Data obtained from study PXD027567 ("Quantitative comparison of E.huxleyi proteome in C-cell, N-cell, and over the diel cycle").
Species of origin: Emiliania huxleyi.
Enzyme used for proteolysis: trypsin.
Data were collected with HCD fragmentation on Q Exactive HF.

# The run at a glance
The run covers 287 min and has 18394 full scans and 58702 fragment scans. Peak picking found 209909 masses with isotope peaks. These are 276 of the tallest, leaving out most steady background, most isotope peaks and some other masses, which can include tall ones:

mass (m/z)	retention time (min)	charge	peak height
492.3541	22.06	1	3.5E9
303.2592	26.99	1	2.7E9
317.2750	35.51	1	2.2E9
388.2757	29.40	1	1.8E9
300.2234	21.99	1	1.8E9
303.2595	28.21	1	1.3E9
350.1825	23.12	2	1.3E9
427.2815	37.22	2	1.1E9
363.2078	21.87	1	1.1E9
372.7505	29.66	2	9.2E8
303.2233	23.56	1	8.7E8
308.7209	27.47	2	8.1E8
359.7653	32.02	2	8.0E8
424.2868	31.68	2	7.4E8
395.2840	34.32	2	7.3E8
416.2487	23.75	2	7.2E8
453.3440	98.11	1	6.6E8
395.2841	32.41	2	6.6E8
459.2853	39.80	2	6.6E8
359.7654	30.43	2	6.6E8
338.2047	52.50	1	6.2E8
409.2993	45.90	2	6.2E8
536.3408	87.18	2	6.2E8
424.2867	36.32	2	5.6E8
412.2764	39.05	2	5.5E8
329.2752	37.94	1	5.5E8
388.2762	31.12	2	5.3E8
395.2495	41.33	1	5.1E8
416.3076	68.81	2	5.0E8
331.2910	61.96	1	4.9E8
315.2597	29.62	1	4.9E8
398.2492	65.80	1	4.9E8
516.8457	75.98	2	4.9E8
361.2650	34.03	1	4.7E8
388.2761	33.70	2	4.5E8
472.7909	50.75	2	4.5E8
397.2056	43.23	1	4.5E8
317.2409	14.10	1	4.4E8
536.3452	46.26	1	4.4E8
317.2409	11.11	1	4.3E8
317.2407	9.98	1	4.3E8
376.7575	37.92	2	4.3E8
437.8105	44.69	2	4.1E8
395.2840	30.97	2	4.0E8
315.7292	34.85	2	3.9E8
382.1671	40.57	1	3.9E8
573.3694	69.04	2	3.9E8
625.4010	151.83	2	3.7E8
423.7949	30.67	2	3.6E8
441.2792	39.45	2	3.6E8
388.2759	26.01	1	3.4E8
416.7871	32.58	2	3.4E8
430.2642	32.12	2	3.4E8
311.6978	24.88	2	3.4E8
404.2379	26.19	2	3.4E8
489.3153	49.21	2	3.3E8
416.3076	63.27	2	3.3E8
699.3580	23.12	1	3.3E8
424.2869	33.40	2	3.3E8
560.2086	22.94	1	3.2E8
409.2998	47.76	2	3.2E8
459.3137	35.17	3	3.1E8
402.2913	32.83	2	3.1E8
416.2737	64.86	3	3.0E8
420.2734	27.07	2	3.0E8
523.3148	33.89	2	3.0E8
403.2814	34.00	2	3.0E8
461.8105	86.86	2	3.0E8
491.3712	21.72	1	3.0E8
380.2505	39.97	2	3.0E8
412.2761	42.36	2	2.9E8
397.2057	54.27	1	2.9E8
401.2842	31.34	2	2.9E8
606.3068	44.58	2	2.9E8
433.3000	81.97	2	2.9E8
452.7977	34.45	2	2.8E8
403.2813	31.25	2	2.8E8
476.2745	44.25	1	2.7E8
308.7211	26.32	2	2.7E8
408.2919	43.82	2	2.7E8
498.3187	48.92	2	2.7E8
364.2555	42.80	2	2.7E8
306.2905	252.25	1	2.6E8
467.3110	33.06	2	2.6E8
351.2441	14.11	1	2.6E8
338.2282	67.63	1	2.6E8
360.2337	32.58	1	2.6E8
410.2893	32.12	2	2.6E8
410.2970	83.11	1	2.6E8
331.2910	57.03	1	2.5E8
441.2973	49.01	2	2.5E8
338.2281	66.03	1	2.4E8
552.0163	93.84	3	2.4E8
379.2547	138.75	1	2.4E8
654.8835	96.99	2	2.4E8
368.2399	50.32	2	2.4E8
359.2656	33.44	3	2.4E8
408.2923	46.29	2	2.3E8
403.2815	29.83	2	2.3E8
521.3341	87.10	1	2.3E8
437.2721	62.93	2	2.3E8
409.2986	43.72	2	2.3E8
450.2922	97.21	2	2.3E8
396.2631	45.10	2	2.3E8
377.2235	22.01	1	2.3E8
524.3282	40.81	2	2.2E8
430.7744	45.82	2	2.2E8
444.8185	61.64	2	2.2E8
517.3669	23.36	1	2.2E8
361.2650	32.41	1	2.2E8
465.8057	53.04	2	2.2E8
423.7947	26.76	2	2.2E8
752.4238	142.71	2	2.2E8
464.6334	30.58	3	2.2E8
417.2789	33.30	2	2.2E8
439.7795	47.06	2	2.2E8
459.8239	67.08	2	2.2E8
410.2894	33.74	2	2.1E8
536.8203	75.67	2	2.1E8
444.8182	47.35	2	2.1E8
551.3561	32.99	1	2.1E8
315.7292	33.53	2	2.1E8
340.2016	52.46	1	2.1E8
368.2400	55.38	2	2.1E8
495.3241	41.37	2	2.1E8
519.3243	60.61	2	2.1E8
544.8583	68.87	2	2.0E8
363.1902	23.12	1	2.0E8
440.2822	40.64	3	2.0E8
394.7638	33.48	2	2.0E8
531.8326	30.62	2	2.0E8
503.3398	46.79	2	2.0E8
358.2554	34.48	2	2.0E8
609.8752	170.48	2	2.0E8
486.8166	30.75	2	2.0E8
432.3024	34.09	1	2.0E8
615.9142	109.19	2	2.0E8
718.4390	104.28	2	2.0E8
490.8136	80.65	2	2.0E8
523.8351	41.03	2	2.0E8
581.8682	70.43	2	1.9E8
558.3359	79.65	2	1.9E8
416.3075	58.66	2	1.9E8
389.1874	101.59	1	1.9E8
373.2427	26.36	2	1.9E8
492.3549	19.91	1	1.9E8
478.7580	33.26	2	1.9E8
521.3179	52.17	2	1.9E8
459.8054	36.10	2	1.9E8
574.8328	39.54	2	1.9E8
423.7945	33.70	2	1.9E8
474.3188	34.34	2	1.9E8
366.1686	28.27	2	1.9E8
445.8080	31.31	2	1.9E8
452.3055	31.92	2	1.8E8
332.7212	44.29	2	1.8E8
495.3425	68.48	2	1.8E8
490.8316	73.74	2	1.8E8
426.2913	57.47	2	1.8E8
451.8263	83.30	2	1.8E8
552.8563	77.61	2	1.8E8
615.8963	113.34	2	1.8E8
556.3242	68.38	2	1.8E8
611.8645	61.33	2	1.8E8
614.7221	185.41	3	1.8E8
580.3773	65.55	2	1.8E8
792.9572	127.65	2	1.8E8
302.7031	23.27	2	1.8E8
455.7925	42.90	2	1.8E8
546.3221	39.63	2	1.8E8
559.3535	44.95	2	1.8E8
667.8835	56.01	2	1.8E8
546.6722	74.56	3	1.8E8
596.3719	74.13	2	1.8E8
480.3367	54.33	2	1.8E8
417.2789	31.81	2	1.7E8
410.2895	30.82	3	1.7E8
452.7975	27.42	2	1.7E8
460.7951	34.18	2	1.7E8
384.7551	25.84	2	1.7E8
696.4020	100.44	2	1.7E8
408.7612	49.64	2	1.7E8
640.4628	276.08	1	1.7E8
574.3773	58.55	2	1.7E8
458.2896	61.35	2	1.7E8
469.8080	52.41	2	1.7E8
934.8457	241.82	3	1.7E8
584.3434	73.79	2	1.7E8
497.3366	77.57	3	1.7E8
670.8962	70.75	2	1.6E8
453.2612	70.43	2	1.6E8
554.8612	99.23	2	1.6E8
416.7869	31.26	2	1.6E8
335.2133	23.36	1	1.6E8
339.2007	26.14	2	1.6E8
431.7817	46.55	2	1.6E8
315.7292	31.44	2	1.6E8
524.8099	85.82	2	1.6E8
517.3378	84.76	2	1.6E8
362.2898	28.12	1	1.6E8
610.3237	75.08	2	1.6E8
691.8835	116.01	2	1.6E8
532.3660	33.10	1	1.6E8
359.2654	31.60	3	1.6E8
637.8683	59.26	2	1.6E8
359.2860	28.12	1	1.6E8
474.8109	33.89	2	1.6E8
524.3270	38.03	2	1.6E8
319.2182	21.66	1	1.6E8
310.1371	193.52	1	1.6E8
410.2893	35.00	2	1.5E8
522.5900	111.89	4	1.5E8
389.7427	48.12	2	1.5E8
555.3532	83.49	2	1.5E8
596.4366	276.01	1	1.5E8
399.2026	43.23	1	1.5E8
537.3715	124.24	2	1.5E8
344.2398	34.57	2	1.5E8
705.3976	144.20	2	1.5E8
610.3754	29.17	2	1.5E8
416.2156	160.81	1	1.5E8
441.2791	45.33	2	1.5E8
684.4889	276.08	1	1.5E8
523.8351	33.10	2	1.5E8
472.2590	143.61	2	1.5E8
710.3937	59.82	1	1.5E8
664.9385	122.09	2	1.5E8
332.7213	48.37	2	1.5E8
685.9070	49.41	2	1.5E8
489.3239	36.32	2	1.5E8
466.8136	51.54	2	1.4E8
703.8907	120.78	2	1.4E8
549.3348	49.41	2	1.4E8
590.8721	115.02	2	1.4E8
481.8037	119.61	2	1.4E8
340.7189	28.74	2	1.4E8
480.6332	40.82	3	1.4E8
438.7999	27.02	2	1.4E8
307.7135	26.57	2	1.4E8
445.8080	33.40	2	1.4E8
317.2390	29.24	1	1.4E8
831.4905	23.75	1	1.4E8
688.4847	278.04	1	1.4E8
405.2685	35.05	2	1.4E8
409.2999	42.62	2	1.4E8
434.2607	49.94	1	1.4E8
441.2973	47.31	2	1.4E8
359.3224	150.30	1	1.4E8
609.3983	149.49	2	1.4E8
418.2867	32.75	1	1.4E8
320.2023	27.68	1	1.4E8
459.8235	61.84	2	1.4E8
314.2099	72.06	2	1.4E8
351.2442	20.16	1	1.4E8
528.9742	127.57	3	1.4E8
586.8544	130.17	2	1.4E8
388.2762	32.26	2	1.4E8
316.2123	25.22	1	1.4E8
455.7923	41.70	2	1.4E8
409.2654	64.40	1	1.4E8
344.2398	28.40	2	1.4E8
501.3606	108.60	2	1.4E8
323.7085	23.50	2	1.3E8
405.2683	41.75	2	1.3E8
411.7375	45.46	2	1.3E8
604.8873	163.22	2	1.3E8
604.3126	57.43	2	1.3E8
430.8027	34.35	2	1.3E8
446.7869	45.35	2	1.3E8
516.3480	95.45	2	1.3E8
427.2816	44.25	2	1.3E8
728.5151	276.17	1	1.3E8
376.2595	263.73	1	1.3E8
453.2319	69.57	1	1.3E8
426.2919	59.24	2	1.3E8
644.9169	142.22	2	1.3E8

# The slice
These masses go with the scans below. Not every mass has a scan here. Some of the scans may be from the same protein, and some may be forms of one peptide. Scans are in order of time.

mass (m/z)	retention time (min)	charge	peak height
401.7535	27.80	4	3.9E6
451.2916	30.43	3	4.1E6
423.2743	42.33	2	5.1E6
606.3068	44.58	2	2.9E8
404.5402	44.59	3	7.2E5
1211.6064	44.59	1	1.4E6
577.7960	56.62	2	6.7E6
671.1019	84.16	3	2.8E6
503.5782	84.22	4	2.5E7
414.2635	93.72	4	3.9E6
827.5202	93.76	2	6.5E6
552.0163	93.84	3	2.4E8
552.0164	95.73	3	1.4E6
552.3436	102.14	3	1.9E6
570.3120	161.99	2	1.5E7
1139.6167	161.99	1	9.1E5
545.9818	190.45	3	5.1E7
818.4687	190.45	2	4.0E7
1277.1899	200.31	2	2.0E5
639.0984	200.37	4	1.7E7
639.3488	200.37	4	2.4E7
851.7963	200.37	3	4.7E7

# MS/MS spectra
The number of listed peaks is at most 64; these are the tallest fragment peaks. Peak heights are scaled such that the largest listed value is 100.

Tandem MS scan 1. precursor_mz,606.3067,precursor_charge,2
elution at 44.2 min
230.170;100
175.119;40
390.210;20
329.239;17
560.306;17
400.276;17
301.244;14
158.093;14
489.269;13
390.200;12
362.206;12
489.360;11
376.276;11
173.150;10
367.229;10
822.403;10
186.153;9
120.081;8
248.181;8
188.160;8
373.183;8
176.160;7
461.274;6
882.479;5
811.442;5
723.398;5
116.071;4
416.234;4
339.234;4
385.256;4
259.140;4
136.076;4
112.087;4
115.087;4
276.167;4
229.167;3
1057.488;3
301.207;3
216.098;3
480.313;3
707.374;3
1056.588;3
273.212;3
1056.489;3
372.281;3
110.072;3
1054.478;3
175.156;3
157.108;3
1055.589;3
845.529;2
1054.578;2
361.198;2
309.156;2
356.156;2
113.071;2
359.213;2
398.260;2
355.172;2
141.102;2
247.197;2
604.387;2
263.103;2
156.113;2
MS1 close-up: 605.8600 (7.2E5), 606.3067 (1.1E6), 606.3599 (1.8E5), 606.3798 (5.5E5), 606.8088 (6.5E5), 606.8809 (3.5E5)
Peak labels:
- y1 +R, 175.119
- y2 +T, 276.167
- y3 +N, 390.210
- b1 +[TMT6plex]-C[Carbamidomethyl], 390.200
- b2 +V, 489.269
- b3 +A, 560.306
- b4 +F, 707.374
- b5 +D, 822.403
- y1-H2O, 157.108
- y1-NH3, 158.093
- y2-NH3, 259.140
- y3-NH3, 373.183
- a1, 362.206
- a2, 461.274
- imm R-NH3, 112.087
- imm F, 120.081
- whole tag, 230.170
Candidates, best first:
1. [TMT6plex]-C[Carbamidomethyl]VAFDNTR - near certain

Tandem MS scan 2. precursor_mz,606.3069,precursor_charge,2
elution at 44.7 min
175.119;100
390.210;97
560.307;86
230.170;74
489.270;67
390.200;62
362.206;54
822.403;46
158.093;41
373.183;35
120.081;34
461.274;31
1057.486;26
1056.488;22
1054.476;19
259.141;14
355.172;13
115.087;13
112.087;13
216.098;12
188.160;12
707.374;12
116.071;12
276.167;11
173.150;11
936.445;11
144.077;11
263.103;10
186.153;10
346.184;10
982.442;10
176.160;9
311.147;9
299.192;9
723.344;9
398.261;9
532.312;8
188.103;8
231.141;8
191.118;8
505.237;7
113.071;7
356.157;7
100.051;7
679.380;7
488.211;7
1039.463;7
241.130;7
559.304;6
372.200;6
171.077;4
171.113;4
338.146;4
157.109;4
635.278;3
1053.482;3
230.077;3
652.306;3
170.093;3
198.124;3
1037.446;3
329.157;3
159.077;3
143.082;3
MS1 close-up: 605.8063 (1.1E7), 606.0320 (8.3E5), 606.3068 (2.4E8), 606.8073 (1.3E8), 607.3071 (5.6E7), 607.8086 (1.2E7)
Same precursor as scan 1. The peaks in common include scan 1's b1, b2, b3, b4, b5, y1, y2 and y3.
Peak labels:
- y1 +R, 175.119
- y2 +T, 276.167
- y3 +N, 390.210
- y4 +D, 505.237
- y5 +F, 652.306
- y6 +A, 723.344
- b1 +[TMT6plex]-C[Carbamidomethyl], 390.200
- b2 +V, 489.270
- b3 +A, 560.307
- b4 +F, 707.374
- b5 +D, 822.403
- b6 +N, 936.445
- y1-H2O, 157.109
- y1-NH3, 158.093
- y2-NH3, 259.141
- y3-H2O, 372.200
- y3-NH3, 373.183
- y4-NH3, 488.211
- y5-NH3, 635.278
- a1, 362.206
- a2, 461.274
- a3, 532.312
- a4, 679.380
- VA internal, 171.113
- NT-CO internal, 188.103
- NT internal, 216.098
- DN internal, 230.077
- FD internal, 263.103
- imm R-NH3, 112.087
- imm F, 120.081
- whole tag, 230.170
Candidates, best first:
1. [TMT6plex]-C[Carbamidomethyl]VAFDNTR - near certain

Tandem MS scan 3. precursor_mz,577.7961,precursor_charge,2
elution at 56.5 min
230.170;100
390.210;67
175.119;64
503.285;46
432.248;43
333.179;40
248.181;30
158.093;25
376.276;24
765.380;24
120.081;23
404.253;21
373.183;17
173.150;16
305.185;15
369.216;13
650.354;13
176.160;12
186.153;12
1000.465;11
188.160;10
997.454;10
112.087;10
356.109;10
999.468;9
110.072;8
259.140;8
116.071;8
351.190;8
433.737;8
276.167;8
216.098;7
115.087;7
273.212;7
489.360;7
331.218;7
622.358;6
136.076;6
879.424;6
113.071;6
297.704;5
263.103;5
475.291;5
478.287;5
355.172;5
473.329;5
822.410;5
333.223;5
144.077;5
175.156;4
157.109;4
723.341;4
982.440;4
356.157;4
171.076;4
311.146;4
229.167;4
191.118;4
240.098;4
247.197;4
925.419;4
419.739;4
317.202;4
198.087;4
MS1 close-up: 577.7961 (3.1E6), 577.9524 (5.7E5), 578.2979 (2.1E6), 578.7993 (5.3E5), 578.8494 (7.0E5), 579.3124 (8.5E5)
Against scan 1, this peptide measures about 57.02 Da lighter. Recurring here: that scan's y1, y2 and y3. Shifted by that mass: scan 1's b1 to 333.179, b2 to 432.248, b3 to 503.285, b4 to 650.354, b5 to 765.380.
Peak labels:
- y1 +R, 175.119
- y2 +T, 276.167
- y3 +N, 390.210
- y6 +AFD, 723.341
- y7 +V, 822.410
- b1 +[TMT6plex]-C, 333.179
- b2 +V, 432.248
- b3 +A, 503.285
- b4 +F, 650.354
- b5 +D, 765.380
- b6 +N, 879.424
- y1-H2O, 157.109
- y1-NH3, 158.093
- y2-NH3, 259.140
- y3-NH3, 373.183
- a1, 305.185
- a2, 404.253
- a3, 475.291
- a4, 622.358
- NT-H2O internal, 198.087
- NT internal, 216.098
- FD internal, 263.103
- imm R-NH3, 112.087
- imm F, 120.081
- whole tag, 230.170
Candidates, best first:
1. [TMT6plex]-CVAFDNTR - near certain

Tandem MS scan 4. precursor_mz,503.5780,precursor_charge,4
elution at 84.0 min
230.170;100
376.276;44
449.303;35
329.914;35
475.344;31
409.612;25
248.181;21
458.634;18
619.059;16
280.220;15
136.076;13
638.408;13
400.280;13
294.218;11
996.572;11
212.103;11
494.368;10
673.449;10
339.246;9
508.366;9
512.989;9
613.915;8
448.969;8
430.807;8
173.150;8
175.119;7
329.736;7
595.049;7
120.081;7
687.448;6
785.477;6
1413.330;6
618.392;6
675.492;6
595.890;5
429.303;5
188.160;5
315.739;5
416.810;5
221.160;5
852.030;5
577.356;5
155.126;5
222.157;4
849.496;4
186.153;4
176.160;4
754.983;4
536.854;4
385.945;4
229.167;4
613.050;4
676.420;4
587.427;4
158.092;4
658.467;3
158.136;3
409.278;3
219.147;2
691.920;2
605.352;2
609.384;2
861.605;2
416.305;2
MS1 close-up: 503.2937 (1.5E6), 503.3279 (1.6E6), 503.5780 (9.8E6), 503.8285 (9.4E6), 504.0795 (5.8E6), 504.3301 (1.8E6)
Peak labels:
- y1 +K[TMT6plex], 376.276
- y2 +V, 475.344
- y3 +Y, 638.408
- y4 +F, 785.477
- y6 +PN, 996.572
- b1 +[TMT6plex]-K[TMT6plex], 587.427
- b1^2, 294.218
- b2 +A, 658.467
- b2^2, 329.736
- b3^2 +K[TMT6plex], 508.366
- b3^3, 339.246
- b5^2 +PN, 613.915
- b5^3, 409.612
- b6^2 +F, 687.448
- b6^3, 458.634
- b7^3 +Y, 512.989
- imm F, 120.081
- imm Y, 136.076
- whole tag, 230.170
Candidates, best first:
1. [TMT6plex]-K[TMT6plex]AK[TMT6plex]PNFYVK[TMT6plex] - near certain

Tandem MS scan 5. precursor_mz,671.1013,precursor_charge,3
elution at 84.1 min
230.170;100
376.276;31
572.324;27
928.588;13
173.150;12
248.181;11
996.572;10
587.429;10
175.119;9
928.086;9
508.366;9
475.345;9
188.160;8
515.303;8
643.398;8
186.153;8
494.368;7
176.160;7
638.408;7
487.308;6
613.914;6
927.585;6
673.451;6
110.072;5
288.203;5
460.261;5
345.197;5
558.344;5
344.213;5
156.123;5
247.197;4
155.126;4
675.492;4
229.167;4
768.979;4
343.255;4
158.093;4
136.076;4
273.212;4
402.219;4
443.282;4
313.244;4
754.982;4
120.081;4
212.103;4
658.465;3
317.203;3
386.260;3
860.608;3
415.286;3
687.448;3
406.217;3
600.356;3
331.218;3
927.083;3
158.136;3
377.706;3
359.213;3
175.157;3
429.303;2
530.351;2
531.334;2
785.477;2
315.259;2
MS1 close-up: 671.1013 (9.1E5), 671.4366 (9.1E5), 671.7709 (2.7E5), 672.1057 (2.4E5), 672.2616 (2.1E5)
The same neutral mass as scan 4, in a different charge state and at about the same time. The peaks in common include scan 4's b3^2, b5^2, b6^2, y1, y2, y3, y4 and y6.
Peak labels:
- y1 +K[TMT6plex], 376.276
- y2 +V, 475.345
- y3 +Y, 638.408
- y4 +F, 785.477
- y6 +PN, 996.572
- b1 +[TMT6plex]-K[TMT6plex], 587.429
- b2 +A, 658.465
- b3^2 +K[TMT6plex], 508.366
- b5^2 +PN, 613.914
- b6^2 +F, 687.448
- b7^2 +Y, 768.979
- imm F, 120.081
- imm Y, 136.076
- whole tag, 230.170
Candidates, best first:
1. [TMT6plex]-K[TMT6plex]AK[TMT6plex]PNFYVK[TMT6plex] - near certain

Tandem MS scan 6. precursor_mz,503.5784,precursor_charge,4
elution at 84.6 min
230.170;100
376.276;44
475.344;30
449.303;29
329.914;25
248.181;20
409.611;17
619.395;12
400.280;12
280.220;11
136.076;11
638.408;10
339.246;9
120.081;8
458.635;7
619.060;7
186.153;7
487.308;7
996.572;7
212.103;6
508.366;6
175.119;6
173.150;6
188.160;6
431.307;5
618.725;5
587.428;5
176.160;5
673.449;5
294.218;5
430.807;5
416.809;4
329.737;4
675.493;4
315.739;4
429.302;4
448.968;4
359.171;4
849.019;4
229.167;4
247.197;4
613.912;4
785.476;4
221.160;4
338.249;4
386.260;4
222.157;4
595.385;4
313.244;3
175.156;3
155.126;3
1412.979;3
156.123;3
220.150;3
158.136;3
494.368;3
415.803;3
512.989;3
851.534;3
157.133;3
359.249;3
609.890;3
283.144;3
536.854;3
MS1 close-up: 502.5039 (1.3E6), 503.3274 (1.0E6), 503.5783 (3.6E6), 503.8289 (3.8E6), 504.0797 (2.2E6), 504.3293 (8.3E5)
Same precursor as scan 4. Shared peaks include scan 4's b5^3, b6^3, b7^3, y1, y2, y3, y4 and y6.
Peak labels:
- y1 +K[TMT6plex], 376.276
- y2 +V, 475.344
- y3 +Y, 638.408
- y4 +F, 785.476
- y6 +PN, 996.572
- b1 +[TMT6plex]-K[TMT6plex], 587.428
- b1^2, 294.218
- b2^2 +A, 329.737
- b3^2 +K[TMT6plex], 508.366
- b3^3, 339.246
- b5^2 +PN, 613.912
- b5^3, 409.611
- b6^3 +F, 458.635
- b7^3 +Y, 512.989
- y1-NH3, 359.249
- PNF internal, 359.171
- imm F, 120.081
- imm Y, 136.076
- whole tag, 230.170
Candidates, best first:
1. [TMT6plex]-K[TMT6plex]AK[TMT6plex]PNFYVK[TMT6plex] - near certain

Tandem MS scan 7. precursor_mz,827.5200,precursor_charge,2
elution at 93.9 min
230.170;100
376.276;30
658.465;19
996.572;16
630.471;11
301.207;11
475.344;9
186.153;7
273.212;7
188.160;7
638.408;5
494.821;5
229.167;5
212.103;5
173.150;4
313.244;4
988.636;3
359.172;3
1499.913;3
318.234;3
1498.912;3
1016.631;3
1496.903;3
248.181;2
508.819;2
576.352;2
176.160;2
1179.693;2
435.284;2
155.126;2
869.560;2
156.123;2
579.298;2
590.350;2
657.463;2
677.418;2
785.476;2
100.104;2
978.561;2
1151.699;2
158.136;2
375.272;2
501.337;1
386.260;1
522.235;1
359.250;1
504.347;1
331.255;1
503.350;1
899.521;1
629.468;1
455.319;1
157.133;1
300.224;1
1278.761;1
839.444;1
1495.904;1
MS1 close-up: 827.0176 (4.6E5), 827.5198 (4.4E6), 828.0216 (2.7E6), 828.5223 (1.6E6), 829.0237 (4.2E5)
Against scan 5, this peptide measures about 357.26 Da lighter. Recurring here: scan 5's y1, y2, y3, y4 and y6. Shifted by that mass, divided by the ion's charge: that scan's b2 to 301.207 (b1 here), b5^2 to 435.284 (b4^2 here), b6^2 to 508.819 (b5^2 here), b7^2 to 590.350 (b6^2 here).
Peak labels:
- y1 +K[TMT6plex], 376.276
- y2 +V, 475.344
- y3 +Y, 638.408
- y4 +F, 785.476
- y5 +N, 899.521
- y6 +P, 996.572
- y7^2 +K[TMT6plex], 677.418
- b1 +[TMT6plex]-A, 301.207
- b2 +K[TMT6plex], 658.465
- b4 +PN, 869.560
- b4^2, 435.284
- b5 +F, 1016.631
- b5^2, 508.819
- b6 +Y, 1179.693
- b6^2, 590.350
- b7 +V, 1278.761
- y1-NH3, 359.250
- a1, 273.212
- a2, 630.471
- a5, 988.636
- a6, 1151.699
- PNF internal, 359.172
- PNFY internal, 522.235
- whole tag, 230.170
Candidates, best first:
1. [TMT6plex]-AK[TMT6plex]PNFYVK[TMT6plex] - near certain

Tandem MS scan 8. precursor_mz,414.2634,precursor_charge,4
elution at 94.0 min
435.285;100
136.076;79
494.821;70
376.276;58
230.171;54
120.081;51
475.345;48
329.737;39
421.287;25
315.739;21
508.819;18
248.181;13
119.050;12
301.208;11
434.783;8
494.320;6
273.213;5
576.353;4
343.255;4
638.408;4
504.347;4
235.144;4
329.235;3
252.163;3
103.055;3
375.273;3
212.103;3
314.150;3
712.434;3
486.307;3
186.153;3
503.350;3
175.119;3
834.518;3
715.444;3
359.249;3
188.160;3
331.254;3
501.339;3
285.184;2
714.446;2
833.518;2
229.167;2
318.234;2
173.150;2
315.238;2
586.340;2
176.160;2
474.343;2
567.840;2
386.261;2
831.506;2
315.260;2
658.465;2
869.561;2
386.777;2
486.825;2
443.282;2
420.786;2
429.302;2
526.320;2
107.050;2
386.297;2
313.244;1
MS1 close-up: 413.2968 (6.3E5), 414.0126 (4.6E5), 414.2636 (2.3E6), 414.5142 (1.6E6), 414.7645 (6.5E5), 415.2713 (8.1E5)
The same neutral mass as scan 7, in a different charge state and at about the same time. Recurring here: scan 7's b1, b2, b4, b4^2, b5^2, y1, y2 and y3.
Peak labels:
- y1 +K[TMT6plex], 376.276
- y2 +V, 475.345
- y3 +Y, 638.408
- b1 +[TMT6plex]-A, 301.208
- b2 +K[TMT6plex], 658.465
- b2^2, 329.737
- b4 +PN, 869.561
- b4^2, 435.285
- b5^2 +F, 508.819
- y1-NH3, 359.249
- a1, 273.213
- PN internal, 212.103
- imm F, 120.081
- imm Y, 136.076
- whole tag, 230.171
Candidates, best first:
1. [TMT6plex]-AK[TMT6plex]PNFYVK[TMT6plex] - near certain

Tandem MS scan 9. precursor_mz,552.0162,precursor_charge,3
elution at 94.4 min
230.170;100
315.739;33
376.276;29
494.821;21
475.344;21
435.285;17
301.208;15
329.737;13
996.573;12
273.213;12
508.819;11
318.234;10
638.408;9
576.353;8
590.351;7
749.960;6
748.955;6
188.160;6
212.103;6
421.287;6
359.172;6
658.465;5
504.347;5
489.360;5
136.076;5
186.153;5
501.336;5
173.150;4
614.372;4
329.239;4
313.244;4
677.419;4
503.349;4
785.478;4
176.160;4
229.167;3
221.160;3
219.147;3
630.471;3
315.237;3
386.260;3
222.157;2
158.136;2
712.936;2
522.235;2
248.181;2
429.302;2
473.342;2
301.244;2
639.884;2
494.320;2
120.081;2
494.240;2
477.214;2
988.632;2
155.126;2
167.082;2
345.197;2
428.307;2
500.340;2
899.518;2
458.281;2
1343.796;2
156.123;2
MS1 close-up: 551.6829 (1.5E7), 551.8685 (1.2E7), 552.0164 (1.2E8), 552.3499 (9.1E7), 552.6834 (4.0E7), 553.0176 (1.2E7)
Same neutral mass as scan 7, in a different charge state and at about the same time. Shared peaks include scan 7's b6^2, y1, y2, y3, y4, y5, y6 and y7^2.
Peak labels:
- y1 +K[TMT6plex], 376.276
- y2 +V, 475.344
- y3 +Y, 638.408
- y4 +F, 785.478
- y5 +N, 899.518
- y6 +P, 996.573
- y7^2 +K[TMT6plex], 677.419
- b1 +[TMT6plex]-A, 301.208
- b2 +K[TMT6plex], 658.465
- b2^2, 329.737
- b4^2 +PN, 435.285
- b5^2 +F, 508.819
- b6^2 +Y, 590.351
- b7^2 +V, 639.884
- a1, 273.213
- a2, 630.471
- PNF internal, 359.172
- PNFY internal, 522.235
- imm F, 120.081
- imm Y, 136.076
- whole tag, 230.170
Candidates, best first:
1. [TMT6plex]-AK[TMT6plex]PNFYVK[TMT6plex] - near certain

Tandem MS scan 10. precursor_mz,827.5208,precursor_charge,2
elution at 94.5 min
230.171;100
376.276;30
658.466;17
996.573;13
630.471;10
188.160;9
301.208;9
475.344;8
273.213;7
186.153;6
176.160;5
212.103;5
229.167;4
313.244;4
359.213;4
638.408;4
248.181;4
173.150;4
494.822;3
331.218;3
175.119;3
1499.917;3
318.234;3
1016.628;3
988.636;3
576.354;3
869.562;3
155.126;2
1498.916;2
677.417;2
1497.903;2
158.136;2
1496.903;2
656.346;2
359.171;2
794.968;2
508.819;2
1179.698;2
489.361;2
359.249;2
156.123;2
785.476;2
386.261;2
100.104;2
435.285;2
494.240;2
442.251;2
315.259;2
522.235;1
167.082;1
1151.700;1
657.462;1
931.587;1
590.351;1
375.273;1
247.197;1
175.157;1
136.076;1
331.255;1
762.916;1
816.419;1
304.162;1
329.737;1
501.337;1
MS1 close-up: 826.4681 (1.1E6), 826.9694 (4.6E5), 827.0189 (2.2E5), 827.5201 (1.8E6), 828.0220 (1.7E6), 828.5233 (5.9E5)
Same neutral mass as scan 9, at another charge and at about the same time. Shared peaks include scan 9's b5^2, b6^2, y1, y2, y3, y4, y6 and y7^2.
Peak labels:
- y1 +K[TMT6plex], 376.276
- y2 +V, 475.344
- y3 +Y, 638.408
- y4 +F, 785.476
- y6 +PN, 996.573
- y7^2 +K[TMT6plex], 677.417
- b1 +[TMT6plex]-A, 301.208
- b2 +K[TMT6plex], 658.466
- b4 +PN, 869.562
- b4^2, 435.285
- b5 +F, 1016.628
- b5^2, 508.819
- b6 +Y, 1179.698
- b6^2, 590.351
- y1-NH3, 359.249
- a1, 273.213
- a2, 630.471
- a5, 988.636
- a6, 1151.700
- PNF internal, 359.171
- PNFY internal, 522.235
- imm Y, 136.076
- whole tag, 230.171
Candidates, best first:
1. [TMT6plex]-AK[TMT6plex]PNFYVK[TMT6plex] - near certain

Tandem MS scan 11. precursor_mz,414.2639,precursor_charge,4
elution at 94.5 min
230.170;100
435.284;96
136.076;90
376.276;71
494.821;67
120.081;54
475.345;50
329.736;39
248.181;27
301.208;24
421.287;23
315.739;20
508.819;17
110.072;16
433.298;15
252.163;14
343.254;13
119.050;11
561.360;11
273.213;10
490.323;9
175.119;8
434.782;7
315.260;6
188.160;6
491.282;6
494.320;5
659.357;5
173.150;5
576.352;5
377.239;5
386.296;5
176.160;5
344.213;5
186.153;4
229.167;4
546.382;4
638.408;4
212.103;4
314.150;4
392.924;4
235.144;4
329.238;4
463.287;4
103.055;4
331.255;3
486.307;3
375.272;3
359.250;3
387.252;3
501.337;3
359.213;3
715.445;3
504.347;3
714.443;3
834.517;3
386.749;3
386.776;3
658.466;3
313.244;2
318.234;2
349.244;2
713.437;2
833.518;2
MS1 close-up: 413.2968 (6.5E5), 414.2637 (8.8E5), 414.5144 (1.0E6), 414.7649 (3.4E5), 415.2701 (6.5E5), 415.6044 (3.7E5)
Same neutral mass as scan 9, at another charge and at about the same time. Shared peaks include scan 9's b1, b2, b2^2, b4^2, b5^2, y1, y2 and y3.
Peak labels:
- y1 +K[TMT6plex], 376.276
- y2 +V, 475.345
- y3 +Y, 638.408
- b1 +[TMT6plex]-A, 301.208
- b2 +K[TMT6plex], 658.466
- b2^2, 329.736
- b4^2 +PN, 435.284
- b5^2 +F, 508.819
- y1-NH3, 359.250
- a1, 273.213
- PN internal, 212.103
- imm F, 120.081
- imm Y, 136.076
- whole tag, 230.170
Candidates, best first:
1. [TMT6plex]-AK[TMT6plex]PNFYVK[TMT6plex] - near certain

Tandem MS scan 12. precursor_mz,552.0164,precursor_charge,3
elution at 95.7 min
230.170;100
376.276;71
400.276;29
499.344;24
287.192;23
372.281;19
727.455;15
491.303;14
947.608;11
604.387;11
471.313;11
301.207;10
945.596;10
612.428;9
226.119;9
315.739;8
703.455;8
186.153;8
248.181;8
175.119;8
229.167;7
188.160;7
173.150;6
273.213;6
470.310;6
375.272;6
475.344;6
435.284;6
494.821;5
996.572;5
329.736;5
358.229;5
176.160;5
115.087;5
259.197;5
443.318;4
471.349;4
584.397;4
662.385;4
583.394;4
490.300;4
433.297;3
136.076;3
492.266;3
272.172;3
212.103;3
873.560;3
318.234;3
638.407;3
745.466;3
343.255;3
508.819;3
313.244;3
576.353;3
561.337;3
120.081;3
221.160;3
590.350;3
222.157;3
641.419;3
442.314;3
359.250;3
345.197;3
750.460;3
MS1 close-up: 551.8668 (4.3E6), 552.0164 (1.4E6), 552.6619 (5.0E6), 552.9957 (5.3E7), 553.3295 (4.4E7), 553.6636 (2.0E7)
Same neutral mass as scan 10, at another charge. The peaks in common include that scan's b1, b4^2, b5^2, b6^2, y1, y2, y3 and y6.
Peak labels:
- y1 +K[TMT6plex], 376.276
- y2 +V, 475.344
- y3 +Y, 638.407
- y6 +PNF, 996.572
- b1 +[TMT6plex]-A, 301.207
- b2^2 +K[TMT6plex], 329.736
- b4^2 +PN, 435.284
- b5^2 +F, 508.819
- b6^2 +Y, 590.350
- y1-NH3, 359.250
- a1, 273.213
- imm F, 120.081
- imm Y, 136.076
- whole tag, 230.170
Candidates, best first:
1. [TMT6plex]-AK[TMT6plex]PNFYVK[TMT6plex] - near certain

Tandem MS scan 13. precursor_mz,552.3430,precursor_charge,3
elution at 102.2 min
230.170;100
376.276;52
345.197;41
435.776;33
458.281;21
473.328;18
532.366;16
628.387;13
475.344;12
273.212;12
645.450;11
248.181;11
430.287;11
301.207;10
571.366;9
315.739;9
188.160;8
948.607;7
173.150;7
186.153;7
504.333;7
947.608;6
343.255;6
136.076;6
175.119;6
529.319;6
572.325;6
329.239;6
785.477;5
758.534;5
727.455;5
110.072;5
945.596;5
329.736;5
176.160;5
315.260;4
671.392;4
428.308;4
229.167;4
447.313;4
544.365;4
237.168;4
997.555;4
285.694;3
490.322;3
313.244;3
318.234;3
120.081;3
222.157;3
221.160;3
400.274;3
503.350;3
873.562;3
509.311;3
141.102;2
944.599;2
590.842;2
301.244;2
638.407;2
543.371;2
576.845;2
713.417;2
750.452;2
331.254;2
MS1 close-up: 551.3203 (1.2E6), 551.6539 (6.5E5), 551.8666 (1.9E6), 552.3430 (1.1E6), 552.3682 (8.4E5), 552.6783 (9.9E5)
Relative to scan 12, the neutral mass is about 0.98 Da heavier. The peaks in common include scan 12's b1, b2^2, y1, y2 and y3. Moved by the same mass, divided by the ion's charge: scan 12's b4^2 to 435.776, b5^2 to 509.311, b6^2 to 590.842, y6 to 997.555.
Peak labels:
- y1 +K[TMT6plex], 376.276
- y2 +V, 475.344
- y3 +Y, 638.407
- y4 +F, 785.477
- y6 +PN[Deamidated], 997.555
- b1 +[TMT6plex]-A, 301.207
- b2^2 +K[TMT6plex], 329.736
- b4^2 +PN[Deamidated], 435.776
- b5^2 +F, 509.311
- b6^2 +Y, 590.842
- a1, 273.212
- imm F, 120.081
- imm Y, 136.076
- whole tag, 230.170
Candidates, best first:
1. [TMT6plex]-AK[TMT6plex]PN[Deamidated]FYVK[TMT6plex] - near certain

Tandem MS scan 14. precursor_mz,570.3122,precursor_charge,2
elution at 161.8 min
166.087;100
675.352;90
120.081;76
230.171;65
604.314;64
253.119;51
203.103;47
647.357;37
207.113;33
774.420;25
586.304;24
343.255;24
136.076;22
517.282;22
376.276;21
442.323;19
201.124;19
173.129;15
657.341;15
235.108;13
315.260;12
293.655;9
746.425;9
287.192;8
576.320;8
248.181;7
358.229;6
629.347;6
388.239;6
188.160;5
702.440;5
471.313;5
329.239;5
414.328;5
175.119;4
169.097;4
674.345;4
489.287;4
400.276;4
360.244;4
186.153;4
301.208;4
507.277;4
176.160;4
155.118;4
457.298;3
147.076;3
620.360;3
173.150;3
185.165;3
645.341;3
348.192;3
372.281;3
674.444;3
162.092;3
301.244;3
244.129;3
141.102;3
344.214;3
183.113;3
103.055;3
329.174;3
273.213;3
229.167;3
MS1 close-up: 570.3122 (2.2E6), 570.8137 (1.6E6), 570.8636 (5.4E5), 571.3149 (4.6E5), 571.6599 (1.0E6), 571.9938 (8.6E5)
Peak labels:
- y1 +F, 166.087
- y2 +S, 253.119
- b1 +[TMT6plex]-G, 287.192
- b2 +T, 388.239
- b3 +E, 517.282
- b4 +S, 604.314
- b5 +A, 675.352
- b6 +V, 774.420
- y2-H2O, 235.108
- y3-H2O, 348.192
- b4-H2O, 586.304
- b5-H2O, 657.341
- a2, 360.244
- a3, 489.287
- a4, 576.320
- a5, 647.357
- a6, 746.425
- LS-CO internal, 173.129
- LS-H2O internal, 183.113
- LS internal, 201.124
- imm F, 120.081
- whole tag, 230.171
Candidates, best first:
1. [TMT6plex]-GTESAVLSF - near certain

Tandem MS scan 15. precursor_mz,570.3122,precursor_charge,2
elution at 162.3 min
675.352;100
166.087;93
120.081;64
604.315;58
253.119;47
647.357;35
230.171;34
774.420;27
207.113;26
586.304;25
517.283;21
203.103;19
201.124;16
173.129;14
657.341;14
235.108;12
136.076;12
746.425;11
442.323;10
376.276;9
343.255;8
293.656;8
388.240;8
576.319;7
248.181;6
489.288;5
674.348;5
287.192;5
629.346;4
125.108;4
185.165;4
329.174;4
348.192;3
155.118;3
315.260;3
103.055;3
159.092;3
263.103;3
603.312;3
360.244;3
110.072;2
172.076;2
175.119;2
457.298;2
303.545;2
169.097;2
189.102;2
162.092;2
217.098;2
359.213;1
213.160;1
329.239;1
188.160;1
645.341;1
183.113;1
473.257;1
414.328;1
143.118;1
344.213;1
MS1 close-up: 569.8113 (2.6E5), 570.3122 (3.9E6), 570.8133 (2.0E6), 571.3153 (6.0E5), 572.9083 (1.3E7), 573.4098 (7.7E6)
Same precursor as scan 14. The peaks in common include scan 14's b1, b2, b3, b4, b5, b6, y1 and y2.
Peak labels:
- y1 +F, 166.087
- y2 +S, 253.119
- b1 +[TMT6plex]-G, 287.192
- b2 +T, 388.240
- b3 +E, 517.283
- b4 +S, 604.315
- b5 +A, 675.352
- b6 +V, 774.420
- y2-H2O, 235.108
- y3-H2O, 348.192
- b4-H2O, 586.304
- b5-H2O, 657.341
- a2, 360.244
- a3, 489.288
- a4, 576.319
- a5, 647.357
- a6, 746.425
- LS-CO internal, 173.129
- LS-H2O internal, 183.113
- VL-CO internal, 185.165
- LS internal, 201.124
- VL internal, 213.160
- imm F, 120.081
- whole tag, 230.171
Candidates, best first:
1. [TMT6plex]-GTESAVLSF - near certain

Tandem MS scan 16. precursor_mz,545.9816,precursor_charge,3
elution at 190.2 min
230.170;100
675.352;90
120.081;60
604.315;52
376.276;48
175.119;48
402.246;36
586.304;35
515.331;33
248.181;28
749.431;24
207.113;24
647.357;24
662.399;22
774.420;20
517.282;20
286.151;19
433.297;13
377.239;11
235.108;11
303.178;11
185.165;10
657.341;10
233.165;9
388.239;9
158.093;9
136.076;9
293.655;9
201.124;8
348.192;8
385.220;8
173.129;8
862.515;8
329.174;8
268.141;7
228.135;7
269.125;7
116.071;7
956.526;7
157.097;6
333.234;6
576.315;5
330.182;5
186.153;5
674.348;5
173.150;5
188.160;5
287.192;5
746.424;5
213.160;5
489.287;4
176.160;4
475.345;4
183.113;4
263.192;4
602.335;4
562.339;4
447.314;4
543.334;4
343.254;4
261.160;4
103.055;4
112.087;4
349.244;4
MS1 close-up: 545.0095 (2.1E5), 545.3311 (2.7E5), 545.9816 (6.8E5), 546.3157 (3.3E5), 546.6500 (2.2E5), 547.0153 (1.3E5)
Relative to scan 14, the neutral mass is about 496.31 Da heavier. Recurring here: that scan's b1, b2, b3, b4, b5 and b6. Shifted by that mass: scan 14's y1 to 662.399 (y5 here), y2 to 749.431 (y6 here).
Peak labels:
- y1 +R, 175.119
- y2 +Q, 303.178
- y3 +V, 402.246
- y4 +I, 515.331
- y5 +F, 662.399
- y6 +S, 749.431
- y7 +L, 862.515
- b1 +[TMT6plex]-G, 287.192
- b2 +T, 388.239
- b3 +E, 517.282
- b4 +S, 604.315
- b5 +A, 675.352
- b6 +V, 774.420
- y1-NH3, 158.093
- y2-NH3, 286.151
- y3-NH3, 385.220
- b4-H2O, 586.304
- b5-H2O, 657.341
- b8-H2O, 956.526
- a3, 489.287
- a5, 647.357
- a6, 746.424
- LS-CO internal, 173.129
- LS-H2O internal, 183.113
- VL-CO internal, 185.165
- LS internal, 201.124
- SF-CO internal, 207.113
- VL internal, 213.160
- VQ internal, 228.135
- FI-CO internal, 233.165
- SF internal, 235.108
- FI internal, 261.160
- LSF-H2O internal, 330.182
- LSF internal, 348.192
- imm R-NH3, 112.087
- imm F, 120.081
- whole tag, 230.170
Candidates, best first:
1. [TMT6plex]-GTESAVLSFIVQR - near certain

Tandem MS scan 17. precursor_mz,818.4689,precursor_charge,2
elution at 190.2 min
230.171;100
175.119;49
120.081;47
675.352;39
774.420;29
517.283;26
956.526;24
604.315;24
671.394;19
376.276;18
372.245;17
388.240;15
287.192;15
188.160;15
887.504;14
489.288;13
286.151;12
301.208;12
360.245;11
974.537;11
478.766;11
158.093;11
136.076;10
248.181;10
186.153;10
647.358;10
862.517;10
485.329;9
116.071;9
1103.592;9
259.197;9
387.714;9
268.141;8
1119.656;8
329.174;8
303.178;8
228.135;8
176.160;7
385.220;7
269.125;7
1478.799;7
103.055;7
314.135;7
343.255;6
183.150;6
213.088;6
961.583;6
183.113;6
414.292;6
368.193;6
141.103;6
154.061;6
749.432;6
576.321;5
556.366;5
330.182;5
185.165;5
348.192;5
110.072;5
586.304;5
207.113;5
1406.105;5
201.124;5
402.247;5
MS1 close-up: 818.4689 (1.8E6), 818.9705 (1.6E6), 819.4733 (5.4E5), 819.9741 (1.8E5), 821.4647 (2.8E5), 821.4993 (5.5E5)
Same neutral mass as scan 16, at another charge and at about the same time. Recurring here: that scan's b4, b5, b6, y1, y2, y3, y6 and y7.
Peak labels:
- y1 +R, 175.119
- y2 +Q, 303.178
- y3 +V, 402.247
- y6 +SFI, 749.432
- y7 +L, 862.517
- y8 +V, 961.583
- y10 +SA, 1119.656
- b1 +[TMT6plex]-G, 287.192
- b2 +T, 388.240
- b3 +E, 517.283
- b4 +S, 604.315
- b5 +A, 675.352
- b6 +V, 774.420
- b7 +L, 887.504
- b8 +S, 974.537
- y1-NH3, 158.093
- y2-NH3, 286.151
- y3-NH3, 385.220
- b4-H2O, 586.304
- b8-H2O, 956.526
- b9-H2O, 1103.592
- a1, 259.197
- a2, 360.245
- a3, 489.288
- a4, 576.321
- a5, 647.358
- LS-H2O internal, 183.113
- LS internal, 201.124
- VQ internal, 228.135
- LSF-H2O internal, 330.182
- LSF internal, 348.192
- imm F, 120.081
- whole tag, 230.171
Candidates, best first:
1. [TMT6plex]-GTESAVLSFIVQR - near certain

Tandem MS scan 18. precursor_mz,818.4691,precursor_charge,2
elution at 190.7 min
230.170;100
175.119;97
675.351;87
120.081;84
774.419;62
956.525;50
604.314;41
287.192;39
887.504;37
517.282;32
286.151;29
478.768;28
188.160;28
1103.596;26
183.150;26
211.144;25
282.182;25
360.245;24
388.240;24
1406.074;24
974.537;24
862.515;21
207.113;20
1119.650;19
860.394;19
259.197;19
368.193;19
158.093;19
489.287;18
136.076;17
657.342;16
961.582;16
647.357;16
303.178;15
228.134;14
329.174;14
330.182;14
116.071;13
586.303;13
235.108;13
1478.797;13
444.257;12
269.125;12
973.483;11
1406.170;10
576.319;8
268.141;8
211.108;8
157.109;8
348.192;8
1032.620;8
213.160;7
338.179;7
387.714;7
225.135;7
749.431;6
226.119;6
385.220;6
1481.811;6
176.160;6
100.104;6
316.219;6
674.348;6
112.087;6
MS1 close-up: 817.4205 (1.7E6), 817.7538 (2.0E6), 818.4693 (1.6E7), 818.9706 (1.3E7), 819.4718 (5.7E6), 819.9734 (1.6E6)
The same precursor as scan 17. The peaks in common include that scan's b7, b8, y1, y2, y6, y7, y8 and y10.
Peak labels:
- y1 +R, 175.119
- y2 +Q, 303.178
- y6, 749.431
- y7 +L, 862.515
- y8 +V, 961.582
- y9 +A, 1032.620
- y10 +S, 1119.650
- b1 +[TMT6plex]-G, 287.192
- b2 +T, 388.240
- b3 +E, 517.282
- b4 +S, 604.314
- b5 +A, 675.351
- b6 +V, 774.419
- b7 +L, 887.504
- b8 +S, 974.537
- y1-H2O, 157.109
- y1-NH3, 158.093
- y2-NH3, 286.151
- y3-NH3, 385.220
- b4-H2O, 586.303
- b5-H2O, 657.342
- b8-H2O, 956.525
- b9-H2O, 1103.596
- a1, 259.197
- a2, 360.245
- a3, 489.287
- a4, 576.319
- a5, 647.357
- SF-CO internal, 207.113
- VL internal, 213.160
- VQ internal, 228.134
- SF internal, 235.108
- LSF-H2O internal, 330.182
- LSF internal, 348.192
- imm R-NH3, 112.087
- imm F, 120.081
- whole tag, 230.170
Candidates, best first:
1. [TMT6plex]-GTESAVLSFIVQR - near certain

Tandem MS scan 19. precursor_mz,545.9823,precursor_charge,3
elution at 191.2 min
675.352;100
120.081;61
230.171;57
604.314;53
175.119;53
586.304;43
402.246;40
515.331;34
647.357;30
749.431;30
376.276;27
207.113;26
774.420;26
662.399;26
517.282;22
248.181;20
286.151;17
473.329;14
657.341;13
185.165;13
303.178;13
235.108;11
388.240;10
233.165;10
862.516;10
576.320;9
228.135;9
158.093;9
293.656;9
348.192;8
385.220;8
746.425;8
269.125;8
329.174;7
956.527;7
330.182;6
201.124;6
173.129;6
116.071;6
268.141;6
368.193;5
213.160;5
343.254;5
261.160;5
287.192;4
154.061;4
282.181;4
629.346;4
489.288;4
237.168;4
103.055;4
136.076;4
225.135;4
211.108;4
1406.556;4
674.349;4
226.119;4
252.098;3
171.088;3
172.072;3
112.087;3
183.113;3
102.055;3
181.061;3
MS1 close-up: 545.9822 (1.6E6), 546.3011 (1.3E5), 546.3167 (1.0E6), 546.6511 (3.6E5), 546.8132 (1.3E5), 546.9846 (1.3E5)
Same neutral mass as scan 18, at another charge and at about the same time. Shared peaks include scan 18's b3, b4, b5, b6, y1, y2, y6 and y7.
Peak labels:
- y1 +R, 175.119
- y2 +Q, 303.178
- y3 +V, 402.246
- y4 +I, 515.331
- y5 +F, 662.399
- y6 +S, 749.431
- y7 +L, 862.516
- b1 +[TMT6plex]-G, 287.192
- b2 +T, 388.240
- b3 +E, 517.282
- b4 +S, 604.314
- b5 +A, 675.352
- b6 +V, 774.420
- y1-NH3, 158.093
- y2-NH3, 286.151
- y3-NH3, 385.220
- b4-H2O, 586.304
- b5-H2O, 657.341
- b8-H2O, 956.527
- a3, 489.288
- a4, 576.320
- a5, 647.357
- a6, 746.425
- LS-CO internal, 173.129
- LS-H2O internal, 183.113
- VL-CO internal, 185.165
- LS internal, 201.124
- SF-CO internal, 207.113
- VL internal, 213.160
- VQ internal, 228.135
- FI-CO internal, 233.165
- SF internal, 235.108
- FI internal, 261.160
- LSF-H2O internal, 330.182
- LSF internal, 348.192
- imm E, 102.055
- imm R-NH3, 112.087
- imm F, 120.081
- whole tag, 230.171
Candidates, best first:
1. [TMT6plex]-GTESAVLSFIVQR - near certain

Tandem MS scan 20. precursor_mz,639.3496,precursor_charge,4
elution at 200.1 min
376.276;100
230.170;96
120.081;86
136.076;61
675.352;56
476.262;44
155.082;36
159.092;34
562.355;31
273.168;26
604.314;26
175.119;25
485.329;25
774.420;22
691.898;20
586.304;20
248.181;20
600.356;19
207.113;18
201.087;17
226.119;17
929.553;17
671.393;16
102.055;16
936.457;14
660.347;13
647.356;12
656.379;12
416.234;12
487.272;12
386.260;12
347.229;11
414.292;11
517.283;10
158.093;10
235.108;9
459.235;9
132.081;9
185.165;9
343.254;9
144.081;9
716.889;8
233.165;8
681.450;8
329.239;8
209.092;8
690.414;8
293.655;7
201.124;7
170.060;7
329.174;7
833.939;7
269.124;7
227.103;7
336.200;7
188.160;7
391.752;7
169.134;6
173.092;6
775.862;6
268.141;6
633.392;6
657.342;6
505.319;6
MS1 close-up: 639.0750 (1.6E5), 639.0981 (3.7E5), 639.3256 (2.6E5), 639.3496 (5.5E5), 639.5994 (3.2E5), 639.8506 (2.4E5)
Peak labels:
- y1 +R, 175.119
- y4 +PGF, 476.262
- y8, 936.457
- y11^2 +VQR, 660.347
- y12^2 +I, 716.889
- y14^2 +SF, 833.939
- b3 +[TMT6plex]-GTE, 517.283
- b4 +S, 604.314
- b5 +A, 675.352
- b6 +V, 774.420
- y1-NH3, 158.093
- y4-NH3, 459.235
- b4-H2O, 586.304
- b5-H2O, 657.342
- a5, 647.356
- imm E, 102.055
- imm F, 120.081
- imm Y, 136.076
- whole tag, 230.170
Candidates, best first:
1. [TMT6plex]-GTESAVLSFIVQRPAYEPGFR isolated at M+1 - near certain

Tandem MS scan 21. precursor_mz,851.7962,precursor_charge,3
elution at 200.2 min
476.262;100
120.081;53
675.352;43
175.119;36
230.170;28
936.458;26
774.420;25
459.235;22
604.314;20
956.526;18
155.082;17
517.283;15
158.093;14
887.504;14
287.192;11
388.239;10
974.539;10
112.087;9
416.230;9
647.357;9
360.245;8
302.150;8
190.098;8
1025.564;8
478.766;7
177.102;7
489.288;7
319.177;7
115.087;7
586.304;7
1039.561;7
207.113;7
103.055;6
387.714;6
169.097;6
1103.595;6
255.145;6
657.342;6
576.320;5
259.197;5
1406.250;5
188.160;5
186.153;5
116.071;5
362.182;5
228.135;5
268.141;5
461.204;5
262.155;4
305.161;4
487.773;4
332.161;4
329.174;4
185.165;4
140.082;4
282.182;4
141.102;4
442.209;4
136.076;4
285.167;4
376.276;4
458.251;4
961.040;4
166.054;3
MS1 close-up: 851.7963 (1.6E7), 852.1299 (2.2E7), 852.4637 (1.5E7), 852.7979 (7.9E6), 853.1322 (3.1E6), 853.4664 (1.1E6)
Against scan 19, this peptide measures about 917.44 Da heavier. Recurring here: scan 19's b1, b2, b3, b4, b5, b6 and y1.
Peak labels:
- y1 +R, 175.119
- y4 +PGF, 476.262
- y8, 936.458
- b1 +[TMT6plex]-G, 287.192
- b2 +T, 388.239
- b3 +E, 517.283
- b4 +S, 604.314
- b5 +A, 675.352
- b6 +V, 774.420
- b7 +L, 887.504
- b8 +S, 974.539
- b17^2, 1039.561
- y1-NH3, 158.093
- y2-NH3, 305.161
- y3-NH3, 362.182
- y4-H2O, 458.251
- y4-NH3, 459.235
- b4-H2O, 586.304
- b5-H2O, 657.342
- b8-H2O, 956.526
- b9-H2O, 1103.595
- a1, 259.197
- a2, 360.245
- a3, 489.288
- a4, 576.320
- a5, 647.357
- PA-CO internal, 141.102
- PG internal, 155.082
- PA internal, 169.097
- VQ internal, 228.135
- QR internal, 285.167
- PGF internal, 302.150
- PAY internal, 332.161
- PAYE internal, 461.204
- imm R-NH3, 112.087
- imm F, 120.081
- imm Y, 136.076
- whole tag, 230.170
Candidates, best first:
1. [TMT6plex]-GTESAVLSFIVQRPAYEPGFR - near certain

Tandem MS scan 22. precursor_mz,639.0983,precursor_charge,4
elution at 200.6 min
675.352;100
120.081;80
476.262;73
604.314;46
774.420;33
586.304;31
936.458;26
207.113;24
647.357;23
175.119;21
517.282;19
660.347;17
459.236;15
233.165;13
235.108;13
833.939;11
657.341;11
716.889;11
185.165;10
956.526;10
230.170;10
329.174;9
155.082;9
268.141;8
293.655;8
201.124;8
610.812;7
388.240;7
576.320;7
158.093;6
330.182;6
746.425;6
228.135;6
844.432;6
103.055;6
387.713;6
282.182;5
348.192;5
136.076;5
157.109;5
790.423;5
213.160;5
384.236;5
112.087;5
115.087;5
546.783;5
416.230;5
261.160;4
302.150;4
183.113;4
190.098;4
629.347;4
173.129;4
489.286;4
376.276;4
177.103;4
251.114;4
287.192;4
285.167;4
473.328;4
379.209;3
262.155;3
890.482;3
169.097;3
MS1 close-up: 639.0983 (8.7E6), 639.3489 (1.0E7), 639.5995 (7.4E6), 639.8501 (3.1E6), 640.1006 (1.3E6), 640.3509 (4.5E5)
Same neutral mass as scan 21, in a different charge state and at about the same time. Recurring here: that scan's b2, b3, b4, b5, b6, y1, y4 and y8.
Peak labels:
- y1 +R, 175.119
- y3 +GF, 379.209
- y4 +P, 476.262
- y8, 936.458
- y9^2 +R, 546.783
- y10^2 +Q, 610.812
- y11^2 +V, 660.347
- y12^2 +I, 716.889
- y13^2 +F, 790.423
- y14^2 +S, 833.939
- y15^2 +L, 890.482
- b1 +[TMT6plex]-G, 287.192
- b2 +T, 388.240
- b3 +E, 517.282
- b4 +S, 604.314
- b5 +A, 675.352
- b6 +V, 774.420
- y1-H2O, 157.109
- y1-NH3, 158.093
- y4-NH3, 459.236
- b4-H2O, 586.304
- b5-H2O, 657.341
- b8-H2O, 956.526
- a3, 489.286
- a4, 576.320
- a5, 647.357
- a6, 746.425
- PG internal, 155.082
- PA internal, 169.097
- LS-CO internal, 173.129
- LS-H2O internal, 183.113
- VL-CO internal, 185.165
- LS internal, 201.124
- SF-CO internal, 207.113
- VL internal, 213.160
- VQ internal, 228.135
- FI-CO internal, 233.165
- SF internal, 235.108
- FI internal, 261.160
- QR internal, 285.167
- PGF internal, 302.150
- LSF-H2O internal, 330.182
- LSF internal, 348.192
- VQR internal, 384.236
- imm R-NH3, 112.087
- imm F, 120.081
- imm Y, 136.076
- whole tag, 230.170
Candidates, best first:
1. [TMT6plex]-GTESAVLSFIVQRPAYEPGFR - near certain

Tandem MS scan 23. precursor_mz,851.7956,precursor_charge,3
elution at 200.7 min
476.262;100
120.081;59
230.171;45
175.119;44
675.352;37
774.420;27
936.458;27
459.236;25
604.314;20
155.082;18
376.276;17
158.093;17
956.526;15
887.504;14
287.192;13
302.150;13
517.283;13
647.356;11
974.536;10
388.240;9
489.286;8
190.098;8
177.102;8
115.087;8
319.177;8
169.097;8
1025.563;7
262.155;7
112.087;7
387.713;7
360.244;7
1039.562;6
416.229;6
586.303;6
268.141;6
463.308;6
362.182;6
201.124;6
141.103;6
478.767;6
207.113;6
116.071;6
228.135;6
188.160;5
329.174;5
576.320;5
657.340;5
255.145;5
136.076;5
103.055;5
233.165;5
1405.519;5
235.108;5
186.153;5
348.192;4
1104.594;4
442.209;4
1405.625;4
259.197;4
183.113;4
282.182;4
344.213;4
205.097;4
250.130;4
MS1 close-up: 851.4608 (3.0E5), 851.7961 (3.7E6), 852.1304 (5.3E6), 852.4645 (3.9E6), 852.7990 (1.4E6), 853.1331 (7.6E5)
Same neutral mass as scan 22, in a different charge state and at about the same time. Shared peaks include scan 22's b2, b3, b4, b5, b6, y1, y4 and y8.
Peak labels:
- y1 +R, 175.119
- y4 +PGF, 476.262
- y8, 936.458
- b1 +[TMT6plex]-G, 287.192
- b2 +T, 388.240
- b3 +E, 517.283
- b4 +S, 604.314
- b5 +A, 675.352
- b6 +V, 774.420
- b7 +L, 887.504
- b8 +S, 974.536
- b17^2, 1039.562
- y1-NH3, 158.093
- y3-NH3, 362.182
- y4-NH3, 459.236
- b4-H2O, 586.303
- b5-H2O, 657.340
- b8-H2O, 956.526
- a1, 259.197
- a2, 360.244
- a3, 489.286
- a4, 576.320
- a5, 647.356
- PA-CO internal, 141.103
- PG internal, 155.082
- PA internal, 169.097
- GF-CO internal, 177.102
- LS-H2O internal, 183.113
- LS internal, 201.124
- GF internal, 205.097
- SF-CO internal, 207.113
- VQ internal, 228.135
- SF internal, 235.108
- PGF internal, 302.150
- LSF internal, 348.192
- imm R-NH3, 112.087
- imm F, 120.081
- imm Y, 136.076
- whole tag, 230.171
Candidates, best first:
1. [TMT6plex]-GTESAVLSFIVQRPAYEPGFR - near certain

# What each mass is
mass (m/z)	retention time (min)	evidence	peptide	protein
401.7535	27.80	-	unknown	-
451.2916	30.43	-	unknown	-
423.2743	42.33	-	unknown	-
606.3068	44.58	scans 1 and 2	[TMT6plex]-C[Carbamidomethyl]VAFDNTR	rbcS
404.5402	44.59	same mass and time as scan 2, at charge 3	[TMT6plex]-C[Carbamidomethyl]VAFDNTR	rbcS
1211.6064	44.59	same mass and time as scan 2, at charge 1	[TMT6plex]-C[Carbamidomethyl]VAFDNTR	rbcS
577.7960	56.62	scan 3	[TMT6plex]-CVAFDNTR	rbcS
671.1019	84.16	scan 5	[TMT6plex]-K[TMT6plex]AK[TMT6plex]PNFYVK[TMT6plex]	rbcS
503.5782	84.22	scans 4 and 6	[TMT6plex]-K[TMT6plex]AK[TMT6plex]PNFYVK[TMT6plex]	rbcS
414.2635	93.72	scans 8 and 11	[TMT6plex]-AK[TMT6plex]PNFYVK[TMT6plex]	rbcS
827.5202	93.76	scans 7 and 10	[TMT6plex]-AK[TMT6plex]PNFYVK[TMT6plex]	rbcS
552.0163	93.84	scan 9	[TMT6plex]-AK[TMT6plex]PNFYVK[TMT6plex]	rbcS
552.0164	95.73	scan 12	[TMT6plex]-AK[TMT6plex]PNFYVK[TMT6plex]	rbcS
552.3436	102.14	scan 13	[TMT6plex]-AK[TMT6plex]PN[Deamidated]FYVK[TMT6plex]	rbcS
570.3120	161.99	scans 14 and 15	[TMT6plex]-GTESAVLSF	rbcS
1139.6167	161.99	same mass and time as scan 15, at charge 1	[TMT6plex]-GTESAVLSF	rbcS
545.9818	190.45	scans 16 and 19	[TMT6plex]-GTESAVLSFIVQR	rbcS
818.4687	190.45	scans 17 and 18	[TMT6plex]-GTESAVLSFIVQR	rbcS
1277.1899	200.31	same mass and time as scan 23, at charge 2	[TMT6plex]-GTESAVLSFIVQRPAYEPGFR	rbcS
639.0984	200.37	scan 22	[TMT6plex]-GTESAVLSFIVQRPAYEPGFR	rbcS
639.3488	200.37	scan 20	[TMT6plex]-GTESAVLSFIVQRPAYEPGFR isolated at M+1	rbcS
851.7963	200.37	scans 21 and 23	[TMT6plex]-GTESAVLSFIVQRPAYEPGFR	rbcS

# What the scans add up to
- Scans 1, 2, 3, 4, 5, 6, 7, 8, 9, 10, 11, 12, 13, 14, 15, 16, 17, 18, 19, 20, 21, 22 and 23: 6 peptides of Multifunctional fusion protein (rbcS, Q4G3F3). These scans cover residues 73-110 of its 139 residues.